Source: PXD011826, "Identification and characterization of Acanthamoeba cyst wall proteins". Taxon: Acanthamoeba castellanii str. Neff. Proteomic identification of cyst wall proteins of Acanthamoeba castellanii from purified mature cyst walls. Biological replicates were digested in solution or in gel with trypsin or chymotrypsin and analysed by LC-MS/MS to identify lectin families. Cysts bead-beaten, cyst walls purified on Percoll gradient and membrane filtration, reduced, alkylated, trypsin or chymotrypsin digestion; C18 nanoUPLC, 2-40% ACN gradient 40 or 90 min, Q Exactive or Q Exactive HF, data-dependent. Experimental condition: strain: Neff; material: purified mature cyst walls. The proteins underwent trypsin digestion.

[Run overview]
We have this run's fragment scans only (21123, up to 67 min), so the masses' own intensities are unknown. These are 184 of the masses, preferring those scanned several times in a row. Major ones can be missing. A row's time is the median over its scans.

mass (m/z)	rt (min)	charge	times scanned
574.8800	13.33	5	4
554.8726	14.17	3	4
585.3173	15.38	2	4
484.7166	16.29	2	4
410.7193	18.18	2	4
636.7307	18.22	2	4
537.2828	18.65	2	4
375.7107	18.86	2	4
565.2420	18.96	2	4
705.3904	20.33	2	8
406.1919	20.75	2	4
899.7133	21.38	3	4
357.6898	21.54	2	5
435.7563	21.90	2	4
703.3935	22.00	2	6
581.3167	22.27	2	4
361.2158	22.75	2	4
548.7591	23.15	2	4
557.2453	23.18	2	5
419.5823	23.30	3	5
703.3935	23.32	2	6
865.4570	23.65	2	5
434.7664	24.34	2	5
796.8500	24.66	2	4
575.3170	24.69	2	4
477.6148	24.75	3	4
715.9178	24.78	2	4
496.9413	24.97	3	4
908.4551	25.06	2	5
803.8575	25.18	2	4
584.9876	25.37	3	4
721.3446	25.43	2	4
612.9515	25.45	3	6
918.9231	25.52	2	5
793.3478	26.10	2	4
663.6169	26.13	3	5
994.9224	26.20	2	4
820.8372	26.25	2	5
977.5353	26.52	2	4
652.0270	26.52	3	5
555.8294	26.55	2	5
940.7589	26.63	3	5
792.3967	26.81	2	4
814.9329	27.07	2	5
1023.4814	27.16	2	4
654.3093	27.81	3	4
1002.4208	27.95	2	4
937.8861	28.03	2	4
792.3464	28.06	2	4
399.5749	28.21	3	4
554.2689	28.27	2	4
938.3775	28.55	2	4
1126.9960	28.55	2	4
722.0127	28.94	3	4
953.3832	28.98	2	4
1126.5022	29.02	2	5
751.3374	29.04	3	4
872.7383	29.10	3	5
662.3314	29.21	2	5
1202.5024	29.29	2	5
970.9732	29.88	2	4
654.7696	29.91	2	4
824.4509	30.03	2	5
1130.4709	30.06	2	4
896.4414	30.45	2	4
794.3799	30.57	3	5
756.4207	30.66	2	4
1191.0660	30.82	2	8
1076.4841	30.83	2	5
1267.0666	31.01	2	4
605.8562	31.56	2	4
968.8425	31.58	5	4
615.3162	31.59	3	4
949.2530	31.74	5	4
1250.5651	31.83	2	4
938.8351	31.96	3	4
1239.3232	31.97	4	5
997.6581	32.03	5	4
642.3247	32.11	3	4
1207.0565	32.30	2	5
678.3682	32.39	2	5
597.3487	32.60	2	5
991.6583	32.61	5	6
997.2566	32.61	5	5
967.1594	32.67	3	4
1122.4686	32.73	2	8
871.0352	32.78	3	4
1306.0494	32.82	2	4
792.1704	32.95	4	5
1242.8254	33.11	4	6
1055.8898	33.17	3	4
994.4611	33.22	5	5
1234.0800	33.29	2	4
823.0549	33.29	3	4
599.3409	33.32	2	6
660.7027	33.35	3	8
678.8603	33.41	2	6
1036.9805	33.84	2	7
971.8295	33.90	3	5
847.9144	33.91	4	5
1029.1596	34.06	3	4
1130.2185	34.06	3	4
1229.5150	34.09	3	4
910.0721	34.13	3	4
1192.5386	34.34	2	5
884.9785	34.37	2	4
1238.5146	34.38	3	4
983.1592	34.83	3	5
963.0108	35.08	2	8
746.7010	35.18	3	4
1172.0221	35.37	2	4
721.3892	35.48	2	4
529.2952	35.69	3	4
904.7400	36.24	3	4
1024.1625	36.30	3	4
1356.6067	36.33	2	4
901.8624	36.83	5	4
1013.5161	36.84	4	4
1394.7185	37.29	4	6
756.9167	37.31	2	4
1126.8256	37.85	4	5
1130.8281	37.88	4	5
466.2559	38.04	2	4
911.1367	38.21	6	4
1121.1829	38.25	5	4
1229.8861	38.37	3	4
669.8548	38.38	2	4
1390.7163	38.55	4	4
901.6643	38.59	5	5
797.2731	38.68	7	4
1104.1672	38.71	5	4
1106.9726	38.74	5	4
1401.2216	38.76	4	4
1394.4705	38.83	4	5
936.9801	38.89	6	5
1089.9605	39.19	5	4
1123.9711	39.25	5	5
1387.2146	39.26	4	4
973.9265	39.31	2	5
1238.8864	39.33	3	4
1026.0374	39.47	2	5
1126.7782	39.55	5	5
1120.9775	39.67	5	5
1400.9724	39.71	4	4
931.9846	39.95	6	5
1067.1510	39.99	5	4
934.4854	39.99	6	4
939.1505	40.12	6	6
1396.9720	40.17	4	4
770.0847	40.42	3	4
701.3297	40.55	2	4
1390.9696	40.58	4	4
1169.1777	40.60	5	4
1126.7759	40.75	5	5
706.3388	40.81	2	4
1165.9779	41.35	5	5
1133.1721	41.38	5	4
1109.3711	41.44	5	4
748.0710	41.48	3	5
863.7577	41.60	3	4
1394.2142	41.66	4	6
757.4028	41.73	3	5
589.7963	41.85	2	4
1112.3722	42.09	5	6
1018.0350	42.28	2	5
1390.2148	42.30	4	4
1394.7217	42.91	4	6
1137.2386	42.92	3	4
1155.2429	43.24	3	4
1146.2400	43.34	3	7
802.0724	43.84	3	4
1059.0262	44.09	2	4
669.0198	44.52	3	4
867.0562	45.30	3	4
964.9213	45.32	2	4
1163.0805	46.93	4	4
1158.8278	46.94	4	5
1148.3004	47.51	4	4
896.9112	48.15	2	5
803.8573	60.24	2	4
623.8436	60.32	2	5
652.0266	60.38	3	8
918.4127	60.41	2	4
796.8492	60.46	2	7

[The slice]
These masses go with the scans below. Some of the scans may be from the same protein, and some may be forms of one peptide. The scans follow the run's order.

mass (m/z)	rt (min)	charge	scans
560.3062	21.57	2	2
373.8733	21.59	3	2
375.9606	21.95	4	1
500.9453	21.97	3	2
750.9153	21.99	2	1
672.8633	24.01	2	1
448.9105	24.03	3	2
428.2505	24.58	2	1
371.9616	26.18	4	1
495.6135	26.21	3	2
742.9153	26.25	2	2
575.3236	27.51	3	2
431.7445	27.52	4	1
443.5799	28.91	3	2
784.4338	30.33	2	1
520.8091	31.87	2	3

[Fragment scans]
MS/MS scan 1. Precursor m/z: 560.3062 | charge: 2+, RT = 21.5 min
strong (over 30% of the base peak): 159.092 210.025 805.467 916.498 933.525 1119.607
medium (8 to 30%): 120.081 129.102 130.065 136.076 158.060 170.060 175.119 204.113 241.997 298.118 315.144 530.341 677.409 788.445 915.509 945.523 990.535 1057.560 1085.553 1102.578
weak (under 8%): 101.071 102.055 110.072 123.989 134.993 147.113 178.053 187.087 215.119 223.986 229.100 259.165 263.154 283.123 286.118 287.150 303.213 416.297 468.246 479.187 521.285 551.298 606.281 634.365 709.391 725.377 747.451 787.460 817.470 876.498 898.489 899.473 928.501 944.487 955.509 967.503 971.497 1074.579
Marked peaks:
* 175.119 = y(1)
* 303.213 = y(2)
* 416.297 = y(3)
* 530.341 = y(4)
* 677.409 = y(5)
* 805.467 = y(6)
* 933.525 = y(7)
* 315.144 = b(2)
* 788.445 = y(6)-NH3
* 916.498 = y(7)-NH3
* 298.118 = b(2)-NH3
* 287.150 = a(2)
* 551.298 = parent-H2O^2
* 1119.607 = parent
* 101.071 = imm Q
* 120.081 = imm F
* 159.092 = imm W
Sequences that fit:
1) WQQFNLKR	high

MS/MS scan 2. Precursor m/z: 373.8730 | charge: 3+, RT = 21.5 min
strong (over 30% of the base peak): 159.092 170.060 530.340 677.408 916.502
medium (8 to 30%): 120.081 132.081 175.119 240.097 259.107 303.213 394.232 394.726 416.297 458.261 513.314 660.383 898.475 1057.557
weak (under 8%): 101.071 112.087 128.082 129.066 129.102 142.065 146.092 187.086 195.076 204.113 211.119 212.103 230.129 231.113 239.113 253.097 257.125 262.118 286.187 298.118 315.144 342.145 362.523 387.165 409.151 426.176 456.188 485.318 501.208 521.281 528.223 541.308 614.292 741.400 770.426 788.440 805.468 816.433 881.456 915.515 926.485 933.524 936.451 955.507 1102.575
Same neutral mass as scan 1, at another charge and at about the same time. Shared peaks include scan 1's b(2), y(1), y(2), y(3), y(4), y(5), y(6) and y(7).
Marked peaks:
* 175.119 = y(1)
* 303.213 = y(2)
* 416.297 = y(3)
* 530.340 = y(4)
* 677.408 = y(5)
* 805.468 = y(6)
* 933.524 = y(7)
* 315.144 = b(2)
* 286.187 = y(2)-NH3
* 513.314 = y(4)-NH3
* 660.383 = y(5)-NH3
* 788.440 = y(6)-NH3
* 394.726 = y(6)-NH3^2
* 916.502 = y(7)-NH3
* 298.118 = b(2)-NH3
* 426.176 = b(3)-NH3
* 257.125 = QQ internal
* 262.118 = FN internal
* 101.071 = imm Q
* 112.087 = imm R-NH3
* 120.081 = imm F
* 159.092 = imm W
Sequences that fit:
1) WQQFNLKR	high

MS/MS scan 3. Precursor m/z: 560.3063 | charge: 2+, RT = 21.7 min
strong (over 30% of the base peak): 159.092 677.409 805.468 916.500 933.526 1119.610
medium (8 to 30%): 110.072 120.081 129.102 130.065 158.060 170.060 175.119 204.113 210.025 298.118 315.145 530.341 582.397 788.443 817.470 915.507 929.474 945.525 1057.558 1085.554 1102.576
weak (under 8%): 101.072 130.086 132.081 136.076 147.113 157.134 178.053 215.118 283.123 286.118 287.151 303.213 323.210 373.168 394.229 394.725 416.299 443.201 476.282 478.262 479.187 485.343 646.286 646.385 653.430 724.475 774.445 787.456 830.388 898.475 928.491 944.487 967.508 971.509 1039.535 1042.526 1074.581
The same precursor as scan 1 and at about the same time. The peaks in common include scan 1's b(2), y(1), y(2), y(3), y(4), y(5), y(6) and y(7).
Marked peaks:
* 175.119 = y(1)
* 303.213 = y(2)
* 416.299 = y(3)
* 530.341 = y(4)
* 677.409 = y(5)
* 805.468 = y(6)
* 933.526 = y(7)
* 315.145 = b(2)
* 443.201 = b(3)
* 788.443 = y(6)-NH3
* 394.725 = y(6)-NH3^2
* 916.500 = y(7)-NH3
* 298.118 = b(2)-NH3
* 287.151 = a(2)
* 1119.610 = parent
* 101.072 = imm Q
* 120.081 = imm F
* 159.092 = imm W
Sequences that fit:
1) WQQFNLKR	high

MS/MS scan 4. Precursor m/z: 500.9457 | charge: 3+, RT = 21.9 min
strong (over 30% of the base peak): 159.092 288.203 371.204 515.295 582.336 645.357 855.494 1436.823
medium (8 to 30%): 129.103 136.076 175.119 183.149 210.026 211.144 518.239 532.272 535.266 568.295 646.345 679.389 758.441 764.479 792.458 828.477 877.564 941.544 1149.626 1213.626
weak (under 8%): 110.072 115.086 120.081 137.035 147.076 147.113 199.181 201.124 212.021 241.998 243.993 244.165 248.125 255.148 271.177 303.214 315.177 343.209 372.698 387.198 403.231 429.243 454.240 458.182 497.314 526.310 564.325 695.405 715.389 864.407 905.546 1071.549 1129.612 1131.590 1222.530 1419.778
Marked peaks:
* 175.119 = y(1)
* 288.203 = y(2)
* 403.231 = y(3)
* 532.272 = y(4)
* 645.357 = y(5)
* 758.441 = y(6)
* 855.494 = y(7)
* 371.204 = b(3)
* 518.239 = b(4)
* 1213.626 = b(10)
* 271.177 = y(2)-NH3
* 120.081 = b(2)-NH3^2
* 454.240 = b(4)-CH4SO
* 582.336 = b(5)-CH4SO
* 679.389 = b(6)-CH4SO
* 1149.626 = b(10)-CH4SO
* 343.209 = a(3)
* 183.149 = PL-CO internal
* 211.144 = PL internal
* 568.295 = PLLED internal
Sequences that fit:
1) RVDM[Oxidation]KPLLEDIR	high

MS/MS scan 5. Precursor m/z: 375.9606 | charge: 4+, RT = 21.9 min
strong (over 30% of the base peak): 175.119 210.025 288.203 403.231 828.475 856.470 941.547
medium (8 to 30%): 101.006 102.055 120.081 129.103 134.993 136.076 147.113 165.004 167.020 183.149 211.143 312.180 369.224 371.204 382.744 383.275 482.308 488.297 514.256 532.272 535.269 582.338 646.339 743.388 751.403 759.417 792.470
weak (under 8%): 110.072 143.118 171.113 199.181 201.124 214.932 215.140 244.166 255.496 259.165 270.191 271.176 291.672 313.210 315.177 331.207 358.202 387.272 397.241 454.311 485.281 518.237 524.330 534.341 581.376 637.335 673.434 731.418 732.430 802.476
Same neutral mass as scan 4, at another charge and at about the same time. Recurring here: scan 4's b(3), b(4), y(1), y(2), y(3) and y(4).
Marked peaks:
* 175.119 = y(1)
* 288.203 = y(2)
* 403.231 = y(3)
* 532.272 = y(4)
* 371.204 = b(3)
* 518.237 = b(4)
* 646.339 = b(5)
* 743.388 = b(6)
* 856.470 = b(7)
* 485.281 = b(8)^2
* 270.191 = y(2)-H2O
* 271.176 = y(2)-NH3
* 120.081 = b(2)-NH3^2
* 582.338 = b(5)-CH4SO
* 792.470 = b(7)-CH4SO
* 828.475 = a(7)
* 183.149 = PL-CO internal
* 211.143 = PL internal
* 102.055 = imm E
Sequences that fit:
1) RVDM[Oxidation]KPLLEDIR	high

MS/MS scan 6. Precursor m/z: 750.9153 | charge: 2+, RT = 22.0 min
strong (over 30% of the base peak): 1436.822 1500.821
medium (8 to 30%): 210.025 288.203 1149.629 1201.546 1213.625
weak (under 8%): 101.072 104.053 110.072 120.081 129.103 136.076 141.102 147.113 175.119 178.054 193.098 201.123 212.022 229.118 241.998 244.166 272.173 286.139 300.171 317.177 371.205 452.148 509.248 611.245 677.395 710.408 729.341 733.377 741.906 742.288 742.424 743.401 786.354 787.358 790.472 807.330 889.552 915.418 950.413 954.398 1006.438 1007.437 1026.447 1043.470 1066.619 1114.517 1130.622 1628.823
Same neutral mass as scan 4, at another charge and at about the same time. Recurring here: scan 4's b(3), b(10), y(1) and y(2).
Marked peaks:
* 175.119 = y(1)
* 288.203 = y(2)
* 1130.622 = y(9)
* 371.205 = b(3)
* 1213.625 = b(10)
* 1066.619 = y(9)-CH4SO
* 1149.629 = b(10)-CH4SO
* 741.906 = parent-H2O^2
* 1500.821 = parent
* 104.053 = imm M
Sequences that fit:
1) RVDM[Oxidation]KPLLEDIR	fairly high

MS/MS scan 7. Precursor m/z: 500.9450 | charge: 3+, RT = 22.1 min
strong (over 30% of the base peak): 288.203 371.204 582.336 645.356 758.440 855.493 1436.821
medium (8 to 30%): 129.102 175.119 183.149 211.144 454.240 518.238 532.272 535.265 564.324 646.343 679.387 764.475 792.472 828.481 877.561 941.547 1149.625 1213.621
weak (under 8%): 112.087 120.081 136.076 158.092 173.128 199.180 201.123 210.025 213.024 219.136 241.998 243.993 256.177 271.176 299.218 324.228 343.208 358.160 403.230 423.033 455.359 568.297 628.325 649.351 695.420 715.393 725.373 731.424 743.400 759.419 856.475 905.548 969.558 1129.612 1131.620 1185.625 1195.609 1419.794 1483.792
Same neutral mass as scan 5, in a different charge state and at about the same time. The peaks in common include that scan's b(3), b(4), b(7), y(1), y(2), y(3) and y(4).
Marked peaks:
* 175.119 = y(1)
* 288.203 = y(2)
* 403.230 = y(3)
* 532.272 = y(4)
* 645.356 = y(5)
* 758.440 = y(6)
* 855.493 = y(7)
* 256.177 = b(2)
* 371.204 = b(3)
* 518.238 = b(4)
* 856.475 = b(7)
* 969.558 = b(8)
* 1213.621 = b(10)
* 158.092 = y(1)-NH3
* 271.176 = y(2)-NH3
* 120.081 = b(2)-NH3^2
* 454.240 = b(4)-CH4SO
* 582.336 = b(5)-CH4SO
* 628.325 = b(5)-H2O
* 679.387 = b(6)-CH4SO
* 725.373 = b(6)-H2O
* 792.472 = b(7)-CH4SO
* 1149.625 = b(10)-CH4SO
* 1195.609 = b(10)-H2O
* 343.208 = a(3)
* 828.481 = a(7)
* 1185.625 = a(10)
* 183.149 = PL-CO internal
* 211.144 = PL internal
* 324.228 = PLL internal
* 358.160 = LED internal
* 568.297 = PLLED internal
* 112.087 = imm R-NH3
Sequences that fit:
1) RVDM[Oxidation]KPLLEDIR	high

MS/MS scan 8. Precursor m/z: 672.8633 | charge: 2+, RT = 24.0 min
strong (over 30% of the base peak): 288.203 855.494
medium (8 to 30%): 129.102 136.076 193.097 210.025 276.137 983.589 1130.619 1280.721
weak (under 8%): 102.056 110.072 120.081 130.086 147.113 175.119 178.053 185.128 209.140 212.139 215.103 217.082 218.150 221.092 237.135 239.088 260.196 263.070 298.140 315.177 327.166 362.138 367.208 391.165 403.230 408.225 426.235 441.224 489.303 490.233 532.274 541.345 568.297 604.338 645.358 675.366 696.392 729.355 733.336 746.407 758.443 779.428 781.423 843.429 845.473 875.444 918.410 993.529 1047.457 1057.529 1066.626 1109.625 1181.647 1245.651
Against scan 7, this peptide measures about 156.10 Da lighter. Shared peaks include that scan's y(1), y(2), y(3), y(4), y(5), y(6) and y(7). Shifted by that mass: that scan's b(3) to 215.103 (b(2) here), b(4) to 362.138 (b(3) here), b(10) to 1057.529 (b(9) here).
Marked peaks:
* 175.119 = y(1)
* 288.203 = y(2)
* 403.230 = y(3)
* 532.274 = y(4)
* 645.358 = y(5)
* 758.443 = y(6)
* 855.494 = y(7)
* 983.589 = y(8)
* 1130.619 = y(9)
* 1245.651 = y(10)
* 215.103 = b(2)
* 362.138 = b(3)
* 490.233 = b(4)
* 1057.529 = b(9)
* 1066.626 = y(9)-CH4SO
* 1181.647 = y(10)-CH4SO
* 298.140 = b(3)-CH4SO
* 426.235 = b(4)-CH4SO
* 993.529 = b(9)-CH4SO
* 263.070 = DM[Oxidation] internal
* 276.137 = M[Oxidation]K internal
* 391.165 = DM[Oxidation]K internal
* 568.297 = PLLED internal
* 102.056 = imm E
Sequences that fit:
1) VDM[Oxidation]KPLLEDIR	high

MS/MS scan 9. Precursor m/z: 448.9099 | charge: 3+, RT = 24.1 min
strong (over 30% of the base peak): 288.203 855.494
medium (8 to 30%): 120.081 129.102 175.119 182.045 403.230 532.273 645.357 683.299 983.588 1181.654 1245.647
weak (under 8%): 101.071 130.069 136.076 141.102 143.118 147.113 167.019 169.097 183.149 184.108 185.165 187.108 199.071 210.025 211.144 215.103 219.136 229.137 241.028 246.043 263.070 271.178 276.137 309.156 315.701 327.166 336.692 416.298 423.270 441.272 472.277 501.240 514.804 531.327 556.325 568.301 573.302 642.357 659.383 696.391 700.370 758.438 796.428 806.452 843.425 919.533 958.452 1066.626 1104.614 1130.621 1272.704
The same neutral mass as scan 8, in a different charge state and at about the same time. Shared peaks include that scan's y(3), y(4), y(5), y(6), y(7), y(8), y(9) and y(10).
Marked peaks:
* 175.119 = y(1)
* 288.203 = y(2)
* 403.230 = y(3)
* 532.273 = y(4)
* 645.357 = y(5)
* 758.438 = y(6)
* 855.494 = y(7)
* 983.588 = y(8)
* 1130.621 = y(9)
* 1245.647 = y(10)
* 215.103 = b(2)
* 700.370 = b(6)
* 271.178 = y(2)-NH3
* 1066.626 = y(9)-CH4SO
* 1181.654 = y(10)-CH4SO
* 796.428 = b(7)-NH3
* 187.108 = a(2)
* 183.149 = PL-CO internal
* 211.144 = PL internal
* 263.070 = DM[Oxidation] internal
* 276.137 = M[Oxidation]K internal
* 568.301 = PLLED internal
Sequences that fit:
1) VDM[Oxidation]KPLLEDIR	high

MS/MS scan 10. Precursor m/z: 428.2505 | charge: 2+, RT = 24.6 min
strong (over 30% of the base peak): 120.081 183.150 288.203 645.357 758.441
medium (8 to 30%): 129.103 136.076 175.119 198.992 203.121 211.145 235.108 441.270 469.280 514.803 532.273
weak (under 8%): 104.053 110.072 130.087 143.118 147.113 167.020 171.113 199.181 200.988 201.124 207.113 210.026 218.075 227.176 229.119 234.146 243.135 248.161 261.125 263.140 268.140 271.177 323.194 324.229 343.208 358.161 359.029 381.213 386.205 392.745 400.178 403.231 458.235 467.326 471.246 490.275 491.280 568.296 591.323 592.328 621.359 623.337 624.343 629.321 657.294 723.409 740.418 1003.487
Relative to scan 9, this peptide measures about 489.22 Da lighter. Shared peaks include scan 9's y(1), y(2), y(3), y(4), y(5) and y(6). Moved by the same mass: that scan's b(6) to 211.145 (b(2) here).
Marked peaks:
* 175.119 = y(1)
* 288.203 = y(2)
* 403.231 = y(3)
* 532.273 = y(4)
* 645.357 = y(5)
* 758.441 = y(6)
* 211.145 = b(2)
* 324.229 = b(3)
* 568.296 = b(5)
* 271.177 = y(2)-NH3
* 386.205 = y(3)-NH3
* 183.150 = a(2)
* 199.181 = LL-CO internal
* 201.124 = DI-CO internal
* 227.176 = LL internal
* 229.119 = DI internal
* 243.135 = LE internal
* 358.161 = LED internal
* 471.246 = LLED internal
Sequences that fit:
1) PLLEDIR	medium
2) PLIEDLR	very low
Leucine and isoleucine cannot be told apart here.

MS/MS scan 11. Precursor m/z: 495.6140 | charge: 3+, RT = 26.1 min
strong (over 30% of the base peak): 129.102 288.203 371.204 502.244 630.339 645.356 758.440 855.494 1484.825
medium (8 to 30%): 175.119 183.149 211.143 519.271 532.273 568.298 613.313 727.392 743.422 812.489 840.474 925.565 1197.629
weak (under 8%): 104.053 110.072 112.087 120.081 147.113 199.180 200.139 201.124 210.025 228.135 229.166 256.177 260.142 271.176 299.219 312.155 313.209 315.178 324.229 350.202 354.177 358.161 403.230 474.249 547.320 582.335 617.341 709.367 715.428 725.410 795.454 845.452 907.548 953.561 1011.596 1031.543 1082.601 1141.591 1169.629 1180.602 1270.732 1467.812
Relative to scan 7, the neutral mass is about 15.99 Da lighter. Recurring here: that scan's b(3), y(1), y(2), y(3), y(4), y(5), y(6) and y(7). Moved by the same mass: that scan's b(4) to 502.244, b(7) to 840.474, b(8) to 953.561, b(10) to 1197.629.
Marked peaks:
* 175.119 = y(1)
* 288.203 = y(2)
* 403.230 = y(3)
* 532.273 = y(4)
* 645.356 = y(5)
* 758.440 = y(6)
* 855.494 = y(7)
* 256.177 = b(2)
* 371.204 = b(3)
* 502.244 = b(4)
* 630.339 = b(5)
* 727.392 = b(6)
* 840.474 = b(7)
* 953.561 = b(8)
* 1082.601 = b(9)
* 1197.629 = b(10)
* 271.176 = y(2)-NH3
* 120.081 = b(2)-NH3^2
* 354.177 = b(3)-NH3
* 613.313 = b(5)-NH3
* 1180.602 = b(10)-NH3
* 474.249 = a(4)
* 925.565 = a(8)
* 1169.629 = a(10)
* 1484.825 = parent
* 183.149 = PL-CO internal
* 211.143 = PL internal
* 260.142 = MK internal
* 324.229 = PLL internal
* 358.161 = LED internal
* 568.298 = PLLED internal
* 104.053 = imm M
* 112.087 = imm R-NH3
Sequences that fit:
1) RVDMKPLLEDIR	high

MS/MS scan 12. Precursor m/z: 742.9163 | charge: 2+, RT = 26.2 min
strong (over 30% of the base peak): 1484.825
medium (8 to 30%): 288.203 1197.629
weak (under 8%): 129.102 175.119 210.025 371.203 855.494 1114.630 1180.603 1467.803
The same neutral mass as scan 11, in a different charge state and at about the same time. The peaks in common include that scan's b(3), b(10), y(1), y(2) and y(7).
Marked peaks:
* 175.119 = y(1)
* 288.203 = y(2)
* 855.494 = y(7)
* 1114.630 = y(9)
* 371.203 = b(3)
* 1197.629 = b(10)
* 1180.603 = b(10)-NH3
* 1484.825 = parent
Sequences that fit:
1) RVDMKPLLEDIR	fairly high

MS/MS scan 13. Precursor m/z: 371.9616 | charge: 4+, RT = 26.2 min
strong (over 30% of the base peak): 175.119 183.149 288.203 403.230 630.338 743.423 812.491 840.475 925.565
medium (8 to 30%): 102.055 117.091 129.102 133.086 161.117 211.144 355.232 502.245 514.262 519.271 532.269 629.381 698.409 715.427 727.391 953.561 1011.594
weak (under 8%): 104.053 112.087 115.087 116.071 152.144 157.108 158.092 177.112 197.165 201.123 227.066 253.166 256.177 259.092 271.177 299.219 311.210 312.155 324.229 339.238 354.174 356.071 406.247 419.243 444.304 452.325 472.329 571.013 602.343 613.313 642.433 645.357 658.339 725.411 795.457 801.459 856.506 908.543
Same neutral mass as scan 11, in a different charge state and at about the same time. The peaks in common include scan 11's b(6), b(7), b(8), y(1), y(2), y(3), y(4) and y(5).
Marked peaks:
* 175.119 = y(1)
* 288.203 = y(2)
* 403.230 = y(3)
* 532.269 = y(4)
* 645.357 = y(5)
* 256.177 = b(2)
* 502.245 = b(4)
* 630.338 = b(5)
* 727.391 = b(6)
* 840.475 = b(7)
* 953.561 = b(8)
* 157.108 = y(1)-H2O
* 158.092 = y(1)-NH3
* 271.177 = y(2)-NH3
* 514.262 = y(4)-H2O
* 419.243 = y(7)-H2O^2
* 354.174 = b(3)-NH3
* 613.313 = b(5)-NH3
* 602.343 = a(5)
* 925.565 = a(8)
* 183.149 = PL-CO internal
* 211.144 = PL internal
* 324.229 = PLL internal
* 339.238 = KPL internal
* 452.325 = KPLL internal
* 102.055 = imm E
* 104.053 = imm M
* 112.087 = imm R-NH3
Sequences that fit:
1) RVDMKPLLEDIR	high

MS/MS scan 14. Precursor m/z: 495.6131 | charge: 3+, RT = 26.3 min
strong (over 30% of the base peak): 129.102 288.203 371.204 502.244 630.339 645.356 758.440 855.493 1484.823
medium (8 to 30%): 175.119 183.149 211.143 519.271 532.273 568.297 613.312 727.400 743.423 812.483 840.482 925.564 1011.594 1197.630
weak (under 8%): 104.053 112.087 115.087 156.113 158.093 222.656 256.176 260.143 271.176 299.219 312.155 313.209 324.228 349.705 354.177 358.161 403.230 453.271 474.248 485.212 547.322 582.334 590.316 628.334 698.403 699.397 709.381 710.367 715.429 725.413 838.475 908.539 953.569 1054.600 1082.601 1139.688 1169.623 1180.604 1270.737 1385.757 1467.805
The same neutral mass as scan 13, at another charge and at about the same time. The peaks in common include scan 13's b(5), b(7), b(8), y(1), y(2), y(3), y(4) and y(5).
Marked peaks:
* 175.119 = y(1)
* 288.203 = y(2)
* 403.230 = y(3)
* 532.273 = y(4)
* 645.356 = y(5)
* 758.440 = y(6)
* 855.493 = y(7)
* 256.176 = b(2)
* 371.204 = b(3)
* 502.244 = b(4)
* 630.339 = b(5)
* 840.482 = b(7)
* 953.569 = b(8)
* 1082.601 = b(9)
* 1197.630 = b(10)
* 158.093 = y(1)-NH3
* 271.176 = y(2)-NH3
* 628.334 = y(5)-NH3
* 354.177 = b(3)-NH3
* 613.312 = b(5)-NH3
* 709.381 = b(6)-H2O
* 710.367 = b(6)-NH3
* 1180.604 = b(10)-NH3
* 590.316 = b(10)-H2O^2
* 474.248 = a(4)
* 812.483 = a(7)
* 925.564 = a(8)
* 1484.823 = parent
* 183.149 = PL-CO internal
* 211.143 = PL internal
* 260.143 = MK internal
* 324.228 = PLL internal
* 358.161 = LED internal
* 453.271 = PLLE internal
* 568.297 = PLLED internal
* 104.053 = imm M
* 112.087 = imm R-NH3
Sequences that fit:
1) RVDMKPLLEDIR	high

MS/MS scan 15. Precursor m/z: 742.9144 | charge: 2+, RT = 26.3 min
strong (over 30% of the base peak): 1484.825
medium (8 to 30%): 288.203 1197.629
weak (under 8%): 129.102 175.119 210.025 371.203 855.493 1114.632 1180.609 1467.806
Same neutral mass as scan 14, at another charge and at about the same time. The peaks in common include that scan's b(3), b(10), y(1), y(2) and y(7).
Marked peaks:
* 175.119 = y(1)
* 288.203 = y(2)
* 855.493 = y(7)
* 1114.632 = y(9)
* 371.203 = b(3)
* 1197.629 = b(10)
* 1180.609 = b(10)-NH3
* 1484.825 = parent
Sequences that fit:
1) RVDMKPLLEDIR	fairly high

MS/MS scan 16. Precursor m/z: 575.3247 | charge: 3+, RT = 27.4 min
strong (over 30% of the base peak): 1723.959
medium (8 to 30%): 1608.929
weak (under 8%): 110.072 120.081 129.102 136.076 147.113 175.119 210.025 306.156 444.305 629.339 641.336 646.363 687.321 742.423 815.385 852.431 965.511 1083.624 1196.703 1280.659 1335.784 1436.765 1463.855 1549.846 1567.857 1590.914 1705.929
Marked peaks:
* 175.119 = y(1)
* 444.305 = y(3)
* 646.363 = y(5)
* 1083.624 = y(9)
* 1196.703 = y(10)
* 1608.929 = y(13)
* 641.336 = b(5)
* 852.431 = b(7)
* 965.511 = b(8)
* 1280.659 = b(11)
* 1549.846 = b(13)
* 629.339 = y(5)-NH3
* 742.423 = y(6)-NH3
* 1335.784 = y(11)-NH3
* 1463.855 = y(12)-NH3
* 1590.914 = y(13)-H2O
* 1723.959 = parent
Sequences that fit:
1) DQQRLPNLLSDIRR	high

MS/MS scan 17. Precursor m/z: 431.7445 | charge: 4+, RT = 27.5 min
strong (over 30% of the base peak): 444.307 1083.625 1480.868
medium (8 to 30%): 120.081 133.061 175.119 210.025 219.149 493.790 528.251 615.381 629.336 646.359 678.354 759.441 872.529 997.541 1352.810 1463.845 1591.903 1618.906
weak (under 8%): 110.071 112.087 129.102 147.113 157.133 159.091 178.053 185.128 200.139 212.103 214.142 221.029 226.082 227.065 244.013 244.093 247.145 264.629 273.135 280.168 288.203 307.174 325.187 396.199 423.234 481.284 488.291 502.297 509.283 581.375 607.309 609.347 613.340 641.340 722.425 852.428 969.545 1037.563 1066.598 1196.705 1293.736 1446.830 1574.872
Same neutral mass as scan 16, at another charge and at about the same time. Shared peaks include that scan's b(5), b(7), y(1), y(3), y(5), y(9) and y(10).
Marked peaks:
* 175.119 = y(1)
* 444.307 = y(3)
* 280.168 = y(4)^2
* 646.359 = y(5)
* 759.441 = y(6)
* 872.529 = y(7)
* 493.790 = y(8)^2
* 1083.625 = y(9)
* 1196.705 = y(10)
* 1352.810 = y(11)
* 1480.868 = y(12)
* 244.093 = b(2)
* 528.251 = b(4)
* 264.629 = b(4)^2
* 641.340 = b(5)
* 852.428 = b(7)
* 214.142 = y(3)-NH3^2
* 629.336 = y(5)-NH3
* 969.545 = y(8)-NH3
* 1066.598 = y(9)-NH3
* 1463.845 = y(12)-NH3
* 1591.903 = y(13)-NH3
* 226.082 = b(2)-H2O
* 227.065 = b(2)-NH3
* 613.340 = a(5)
* 212.103 = PN internal
* 325.187 = LPN internal
* 481.284 = RLPN internal
* 112.087 = imm R-NH3
Sequences that fit:
1) DQQRLPNLLSDIRR	high

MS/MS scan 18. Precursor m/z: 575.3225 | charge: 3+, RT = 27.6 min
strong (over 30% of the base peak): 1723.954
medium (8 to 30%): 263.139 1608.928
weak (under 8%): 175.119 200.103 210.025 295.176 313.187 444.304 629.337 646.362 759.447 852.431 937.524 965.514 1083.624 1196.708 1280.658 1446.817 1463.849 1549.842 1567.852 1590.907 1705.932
The same neutral mass as scan 17, at another charge and at about the same time. Shared peaks include scan 17's b(7), y(1), y(3), y(5), y(6), y(9) and y(10).
Marked peaks:
* 175.119 = y(1)
* 444.304 = y(3)
* 646.362 = y(5)
* 759.447 = y(6)
* 1083.624 = y(9)
* 1196.708 = y(10)
* 1608.928 = y(13)
* 852.431 = b(7)
* 965.514 = b(8)
* 1280.658 = b(11)
* 1549.842 = b(13)
* 629.337 = y(5)-NH3
* 1463.849 = y(12)-NH3
* 1590.907 = y(13)-H2O
* 937.524 = a(8)
* 1723.954 = parent
Sequences that fit:
1) DQQRLPNLLSDIRR	high

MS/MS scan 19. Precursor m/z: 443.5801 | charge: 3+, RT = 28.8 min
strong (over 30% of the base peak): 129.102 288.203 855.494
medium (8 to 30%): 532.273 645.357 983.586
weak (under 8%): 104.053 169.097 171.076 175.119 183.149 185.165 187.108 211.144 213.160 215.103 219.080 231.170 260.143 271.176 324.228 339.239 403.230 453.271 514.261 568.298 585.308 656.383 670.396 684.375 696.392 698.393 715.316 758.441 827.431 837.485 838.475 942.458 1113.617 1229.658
Against scan 9, the neutral mass is about 15.99 Da lighter. Recurring here: that scan's y(1), y(2), y(3), y(4), y(5), y(6), y(7) and y(8). Shifted by that mass: that scan's b(6) to 684.375, y(10) to 1229.658.
Marked peaks:
* 175.119 = y(1)
* 288.203 = y(2)
* 403.230 = y(3)
* 532.273 = y(4)
* 645.357 = y(5)
* 758.441 = y(6)
* 855.494 = y(7)
* 983.586 = y(8)
* 1229.658 = y(10)
* 215.103 = b(2)
* 684.375 = b(6)
* 271.176 = y(2)-NH3
* 514.261 = y(4)-H2O
* 837.485 = y(7)-H2O
* 838.475 = y(7)-NH3
* 187.108 = a(2)
* 656.383 = a(6)
* 183.149 = PL-CO internal
* 211.144 = PL internal
* 260.143 = MK internal
* 324.228 = PLL internal
* 339.239 = KPL internal
* 453.271 = PLLE internal
* 568.298 = PLLED internal
* 104.053 = imm M
Sequences that fit:
1) VDMKPLLEDIR	high

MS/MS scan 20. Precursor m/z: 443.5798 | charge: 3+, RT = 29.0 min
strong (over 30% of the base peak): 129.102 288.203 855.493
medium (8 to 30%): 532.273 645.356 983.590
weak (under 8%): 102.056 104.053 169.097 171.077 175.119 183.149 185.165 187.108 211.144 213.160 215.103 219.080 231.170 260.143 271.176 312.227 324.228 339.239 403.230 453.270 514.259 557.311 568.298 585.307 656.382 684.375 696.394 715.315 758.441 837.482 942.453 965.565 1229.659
The same precursor as scan 19 and at about the same time. The peaks in common include that scan's y(2), y(3), y(4), y(5), y(6), y(7), y(8) and y(10).
Marked peaks:
* 175.119 = y(1)
* 288.203 = y(2)
* 403.230 = y(3)
* 532.273 = y(4)
* 645.356 = y(5)
* 758.441 = y(6)
* 855.493 = y(7)
* 983.590 = y(8)
* 1229.659 = y(10)
* 215.103 = b(2)
* 684.375 = b(6)
* 271.176 = y(2)-NH3
* 514.259 = y(4)-H2O
* 837.482 = y(7)-H2O
* 187.108 = a(2)
* 656.382 = a(6)
* 183.149 = PL-CO internal
* 211.144 = PL internal
* 260.143 = MK internal
* 324.228 = PLL internal
* 339.239 = KPL internal
* 453.270 = PLLE internal
* 568.298 = PLLED internal
* 102.056 = imm E
* 104.053 = imm M
Sequences that fit:
1) VDMKPLLEDIR	high

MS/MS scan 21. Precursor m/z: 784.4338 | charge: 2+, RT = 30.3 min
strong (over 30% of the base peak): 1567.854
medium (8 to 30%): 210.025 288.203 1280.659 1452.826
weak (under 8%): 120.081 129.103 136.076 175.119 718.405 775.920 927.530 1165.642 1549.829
Relative to scan 18, the neutral mass is about 156.09 Da lighter. The peaks in common include that scan's b(11) and y(1). Shifted by that mass: scan 18's y(3) to 288.203 (y(2) here), y(9) to 927.530 (y(8) here), y(13) to 1452.826 (y(12) here).
Marked peaks:
* 175.119 = y(1)
* 288.203 = y(2)
* 927.530 = y(8)
* 1452.826 = y(12)
* 1165.642 = b(10)
* 1280.659 = b(11)
* 718.405 = y(12)-NH3^2
* 775.920 = parent-NH3^2
* 1567.854 = parent
Sequences that fit:
1) DQQRLPNLLSDIR	fairly high

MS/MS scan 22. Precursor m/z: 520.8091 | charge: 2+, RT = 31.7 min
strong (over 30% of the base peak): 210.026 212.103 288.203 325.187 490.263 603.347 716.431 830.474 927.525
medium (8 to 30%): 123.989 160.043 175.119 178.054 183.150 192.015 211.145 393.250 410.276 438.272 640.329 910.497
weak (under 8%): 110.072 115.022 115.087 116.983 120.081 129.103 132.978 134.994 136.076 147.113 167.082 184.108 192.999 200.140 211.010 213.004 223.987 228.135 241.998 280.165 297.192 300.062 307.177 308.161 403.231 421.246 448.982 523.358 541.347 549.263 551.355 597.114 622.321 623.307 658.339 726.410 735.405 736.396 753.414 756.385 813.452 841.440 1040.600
Compared with scan 21, this peptide measures about 527.25 Da lighter. Recurring here: scan 21's y(1), y(2) and y(8). Moved by the same mass: that scan's b(11) to 753.414 (b(7) here).
Marked peaks:
* 175.119 = y(1)
* 288.203 = y(2)
* 403.231 = y(3)
* 490.263 = y(4)
* 603.347 = y(5)
* 716.431 = y(6)
* 830.474 = y(7)
* 927.525 = y(8)
* 211.145 = b(2)
* 325.187 = b(3)
* 438.272 = b(4)
* 551.355 = b(5)
* 753.414 = b(7)
* 813.452 = y(7)-NH3
* 910.497 = y(8)-NH3
* 307.177 = b(3)-H2O
* 308.161 = b(3)-NH3
* 421.246 = b(4)-NH3
* 735.405 = b(7)-H2O
* 736.396 = b(7)-NH3
* 183.150 = a(2)
* 297.192 = a(3)
* 410.276 = a(4)
* 523.358 = a(5)
* 184.108 = PN-CO internal
* 200.140 = NL-CO internal
* 212.103 = PN internal
* 228.135 = NL internal
* 640.329 = PNLLSD internal
Sequences that fit:
1) LPNLLSDIR	high

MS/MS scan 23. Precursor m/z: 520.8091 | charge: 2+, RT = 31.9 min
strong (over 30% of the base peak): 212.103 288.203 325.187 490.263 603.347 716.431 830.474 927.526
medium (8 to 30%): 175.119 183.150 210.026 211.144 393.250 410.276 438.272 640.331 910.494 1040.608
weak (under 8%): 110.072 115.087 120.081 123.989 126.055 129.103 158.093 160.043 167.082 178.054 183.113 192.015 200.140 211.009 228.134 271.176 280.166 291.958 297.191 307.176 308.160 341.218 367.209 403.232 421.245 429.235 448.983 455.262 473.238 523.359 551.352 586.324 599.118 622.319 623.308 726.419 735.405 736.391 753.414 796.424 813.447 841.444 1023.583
Same precursor as scan 22 and at about the same time. Recurring here: scan 22's y(1), y(2), y(3), y(4), y(5), y(6), y(7) and y(8).
Marked peaks:
* 175.119 = y(1)
* 288.203 = y(2)
* 403.232 = y(3)
* 490.263 = y(4)
* 603.347 = y(5)
* 716.431 = y(6)
* 830.474 = y(7)
* 927.526 = y(8)
* 211.144 = b(2)
* 325.187 = b(3)
* 438.272 = b(4)
* 551.352 = b(5)
* 753.414 = b(7)
* 158.093 = y(1)-NH3
* 271.176 = y(2)-NH3
* 473.238 = y(4)-NH3
* 586.324 = y(5)-NH3
* 813.447 = y(7)-NH3
* 910.494 = y(8)-NH3
* 455.262 = y(8)-H2O^2
* 307.176 = b(3)-H2O
* 308.160 = b(3)-NH3
* 421.245 = b(4)-NH3
* 735.405 = b(7)-H2O
* 736.391 = b(7)-NH3
* 183.150 = a(2)
* 297.191 = a(3)
* 410.276 = a(4)
* 523.359 = a(5)
* 1040.608 = parent
* 200.140 = NL-CO internal
* 212.103 = PN internal
* 228.134 = NL internal
* 341.218 = NLL internal
* 429.235 = LLSD internal
* 640.331 = PNLLSD internal
Sequences that fit:
1) LPNLLSDIR	high

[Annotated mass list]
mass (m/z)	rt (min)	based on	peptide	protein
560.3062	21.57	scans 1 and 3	WQQFNLKR	WH2 motif domain containing protein (L8GE17)
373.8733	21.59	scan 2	WQQFNLKR	WH2 motif domain containing protein (L8GE17)
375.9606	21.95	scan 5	RVDM[Oxidation]KPLLEDIR	WH2 motif domain containing protein (L8GE17)
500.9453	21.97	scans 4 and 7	RVDM[Oxidation]KPLLEDIR	WH2 motif domain containing protein (L8GE17)
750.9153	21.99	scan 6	RVDM[Oxidation]KPLLEDIR	WH2 motif domain containing protein (L8GE17)
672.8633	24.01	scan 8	VDM[Oxidation]KPLLEDIR	WH2 motif domain containing protein (L8GE17)
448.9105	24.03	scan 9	VDM[Oxidation]KPLLEDIR	WH2 motif domain containing protein (L8GE17)
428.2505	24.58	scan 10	PLLEDIR (I or L uncertain)	WH2 motif domain containing protein (L8GE17)
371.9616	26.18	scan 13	RVDMKPLLEDIR	WH2 motif domain containing protein (L8GE17)
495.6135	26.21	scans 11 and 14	RVDMKPLLEDIR	WH2 motif domain containing protein (L8GE17)
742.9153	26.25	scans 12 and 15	RVDMKPLLEDIR	WH2 motif domain containing protein (L8GE17)
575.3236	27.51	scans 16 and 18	DQQRLPNLLSDIRR	WH2 motif domain containing protein (L8GE17)
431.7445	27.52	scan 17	DQQRLPNLLSDIRR	WH2 motif domain containing protein (L8GE17)
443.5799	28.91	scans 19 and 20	VDMKPLLEDIR	WH2 motif domain containing protein (L8GE17)
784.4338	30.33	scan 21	DQQRLPNLLSDIR	WH2 motif domain containing protein (L8GE17)
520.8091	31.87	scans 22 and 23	LPNLLSDIR	WH2 motif domain containing protein (L8GE17)

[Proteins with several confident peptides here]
- Scans 1, 2, 3, 4, 5, 6, 7, 8, 9, 10, 11, 12, 13, 14, 15, 16, 17, 18, 19, 20, 21, 22 and 23: 7 peptides of WH2 motif domain containing protein (ACA1_127630, L8GE17). These scans cover residues 140-158 and 192-205 of its 335 residues.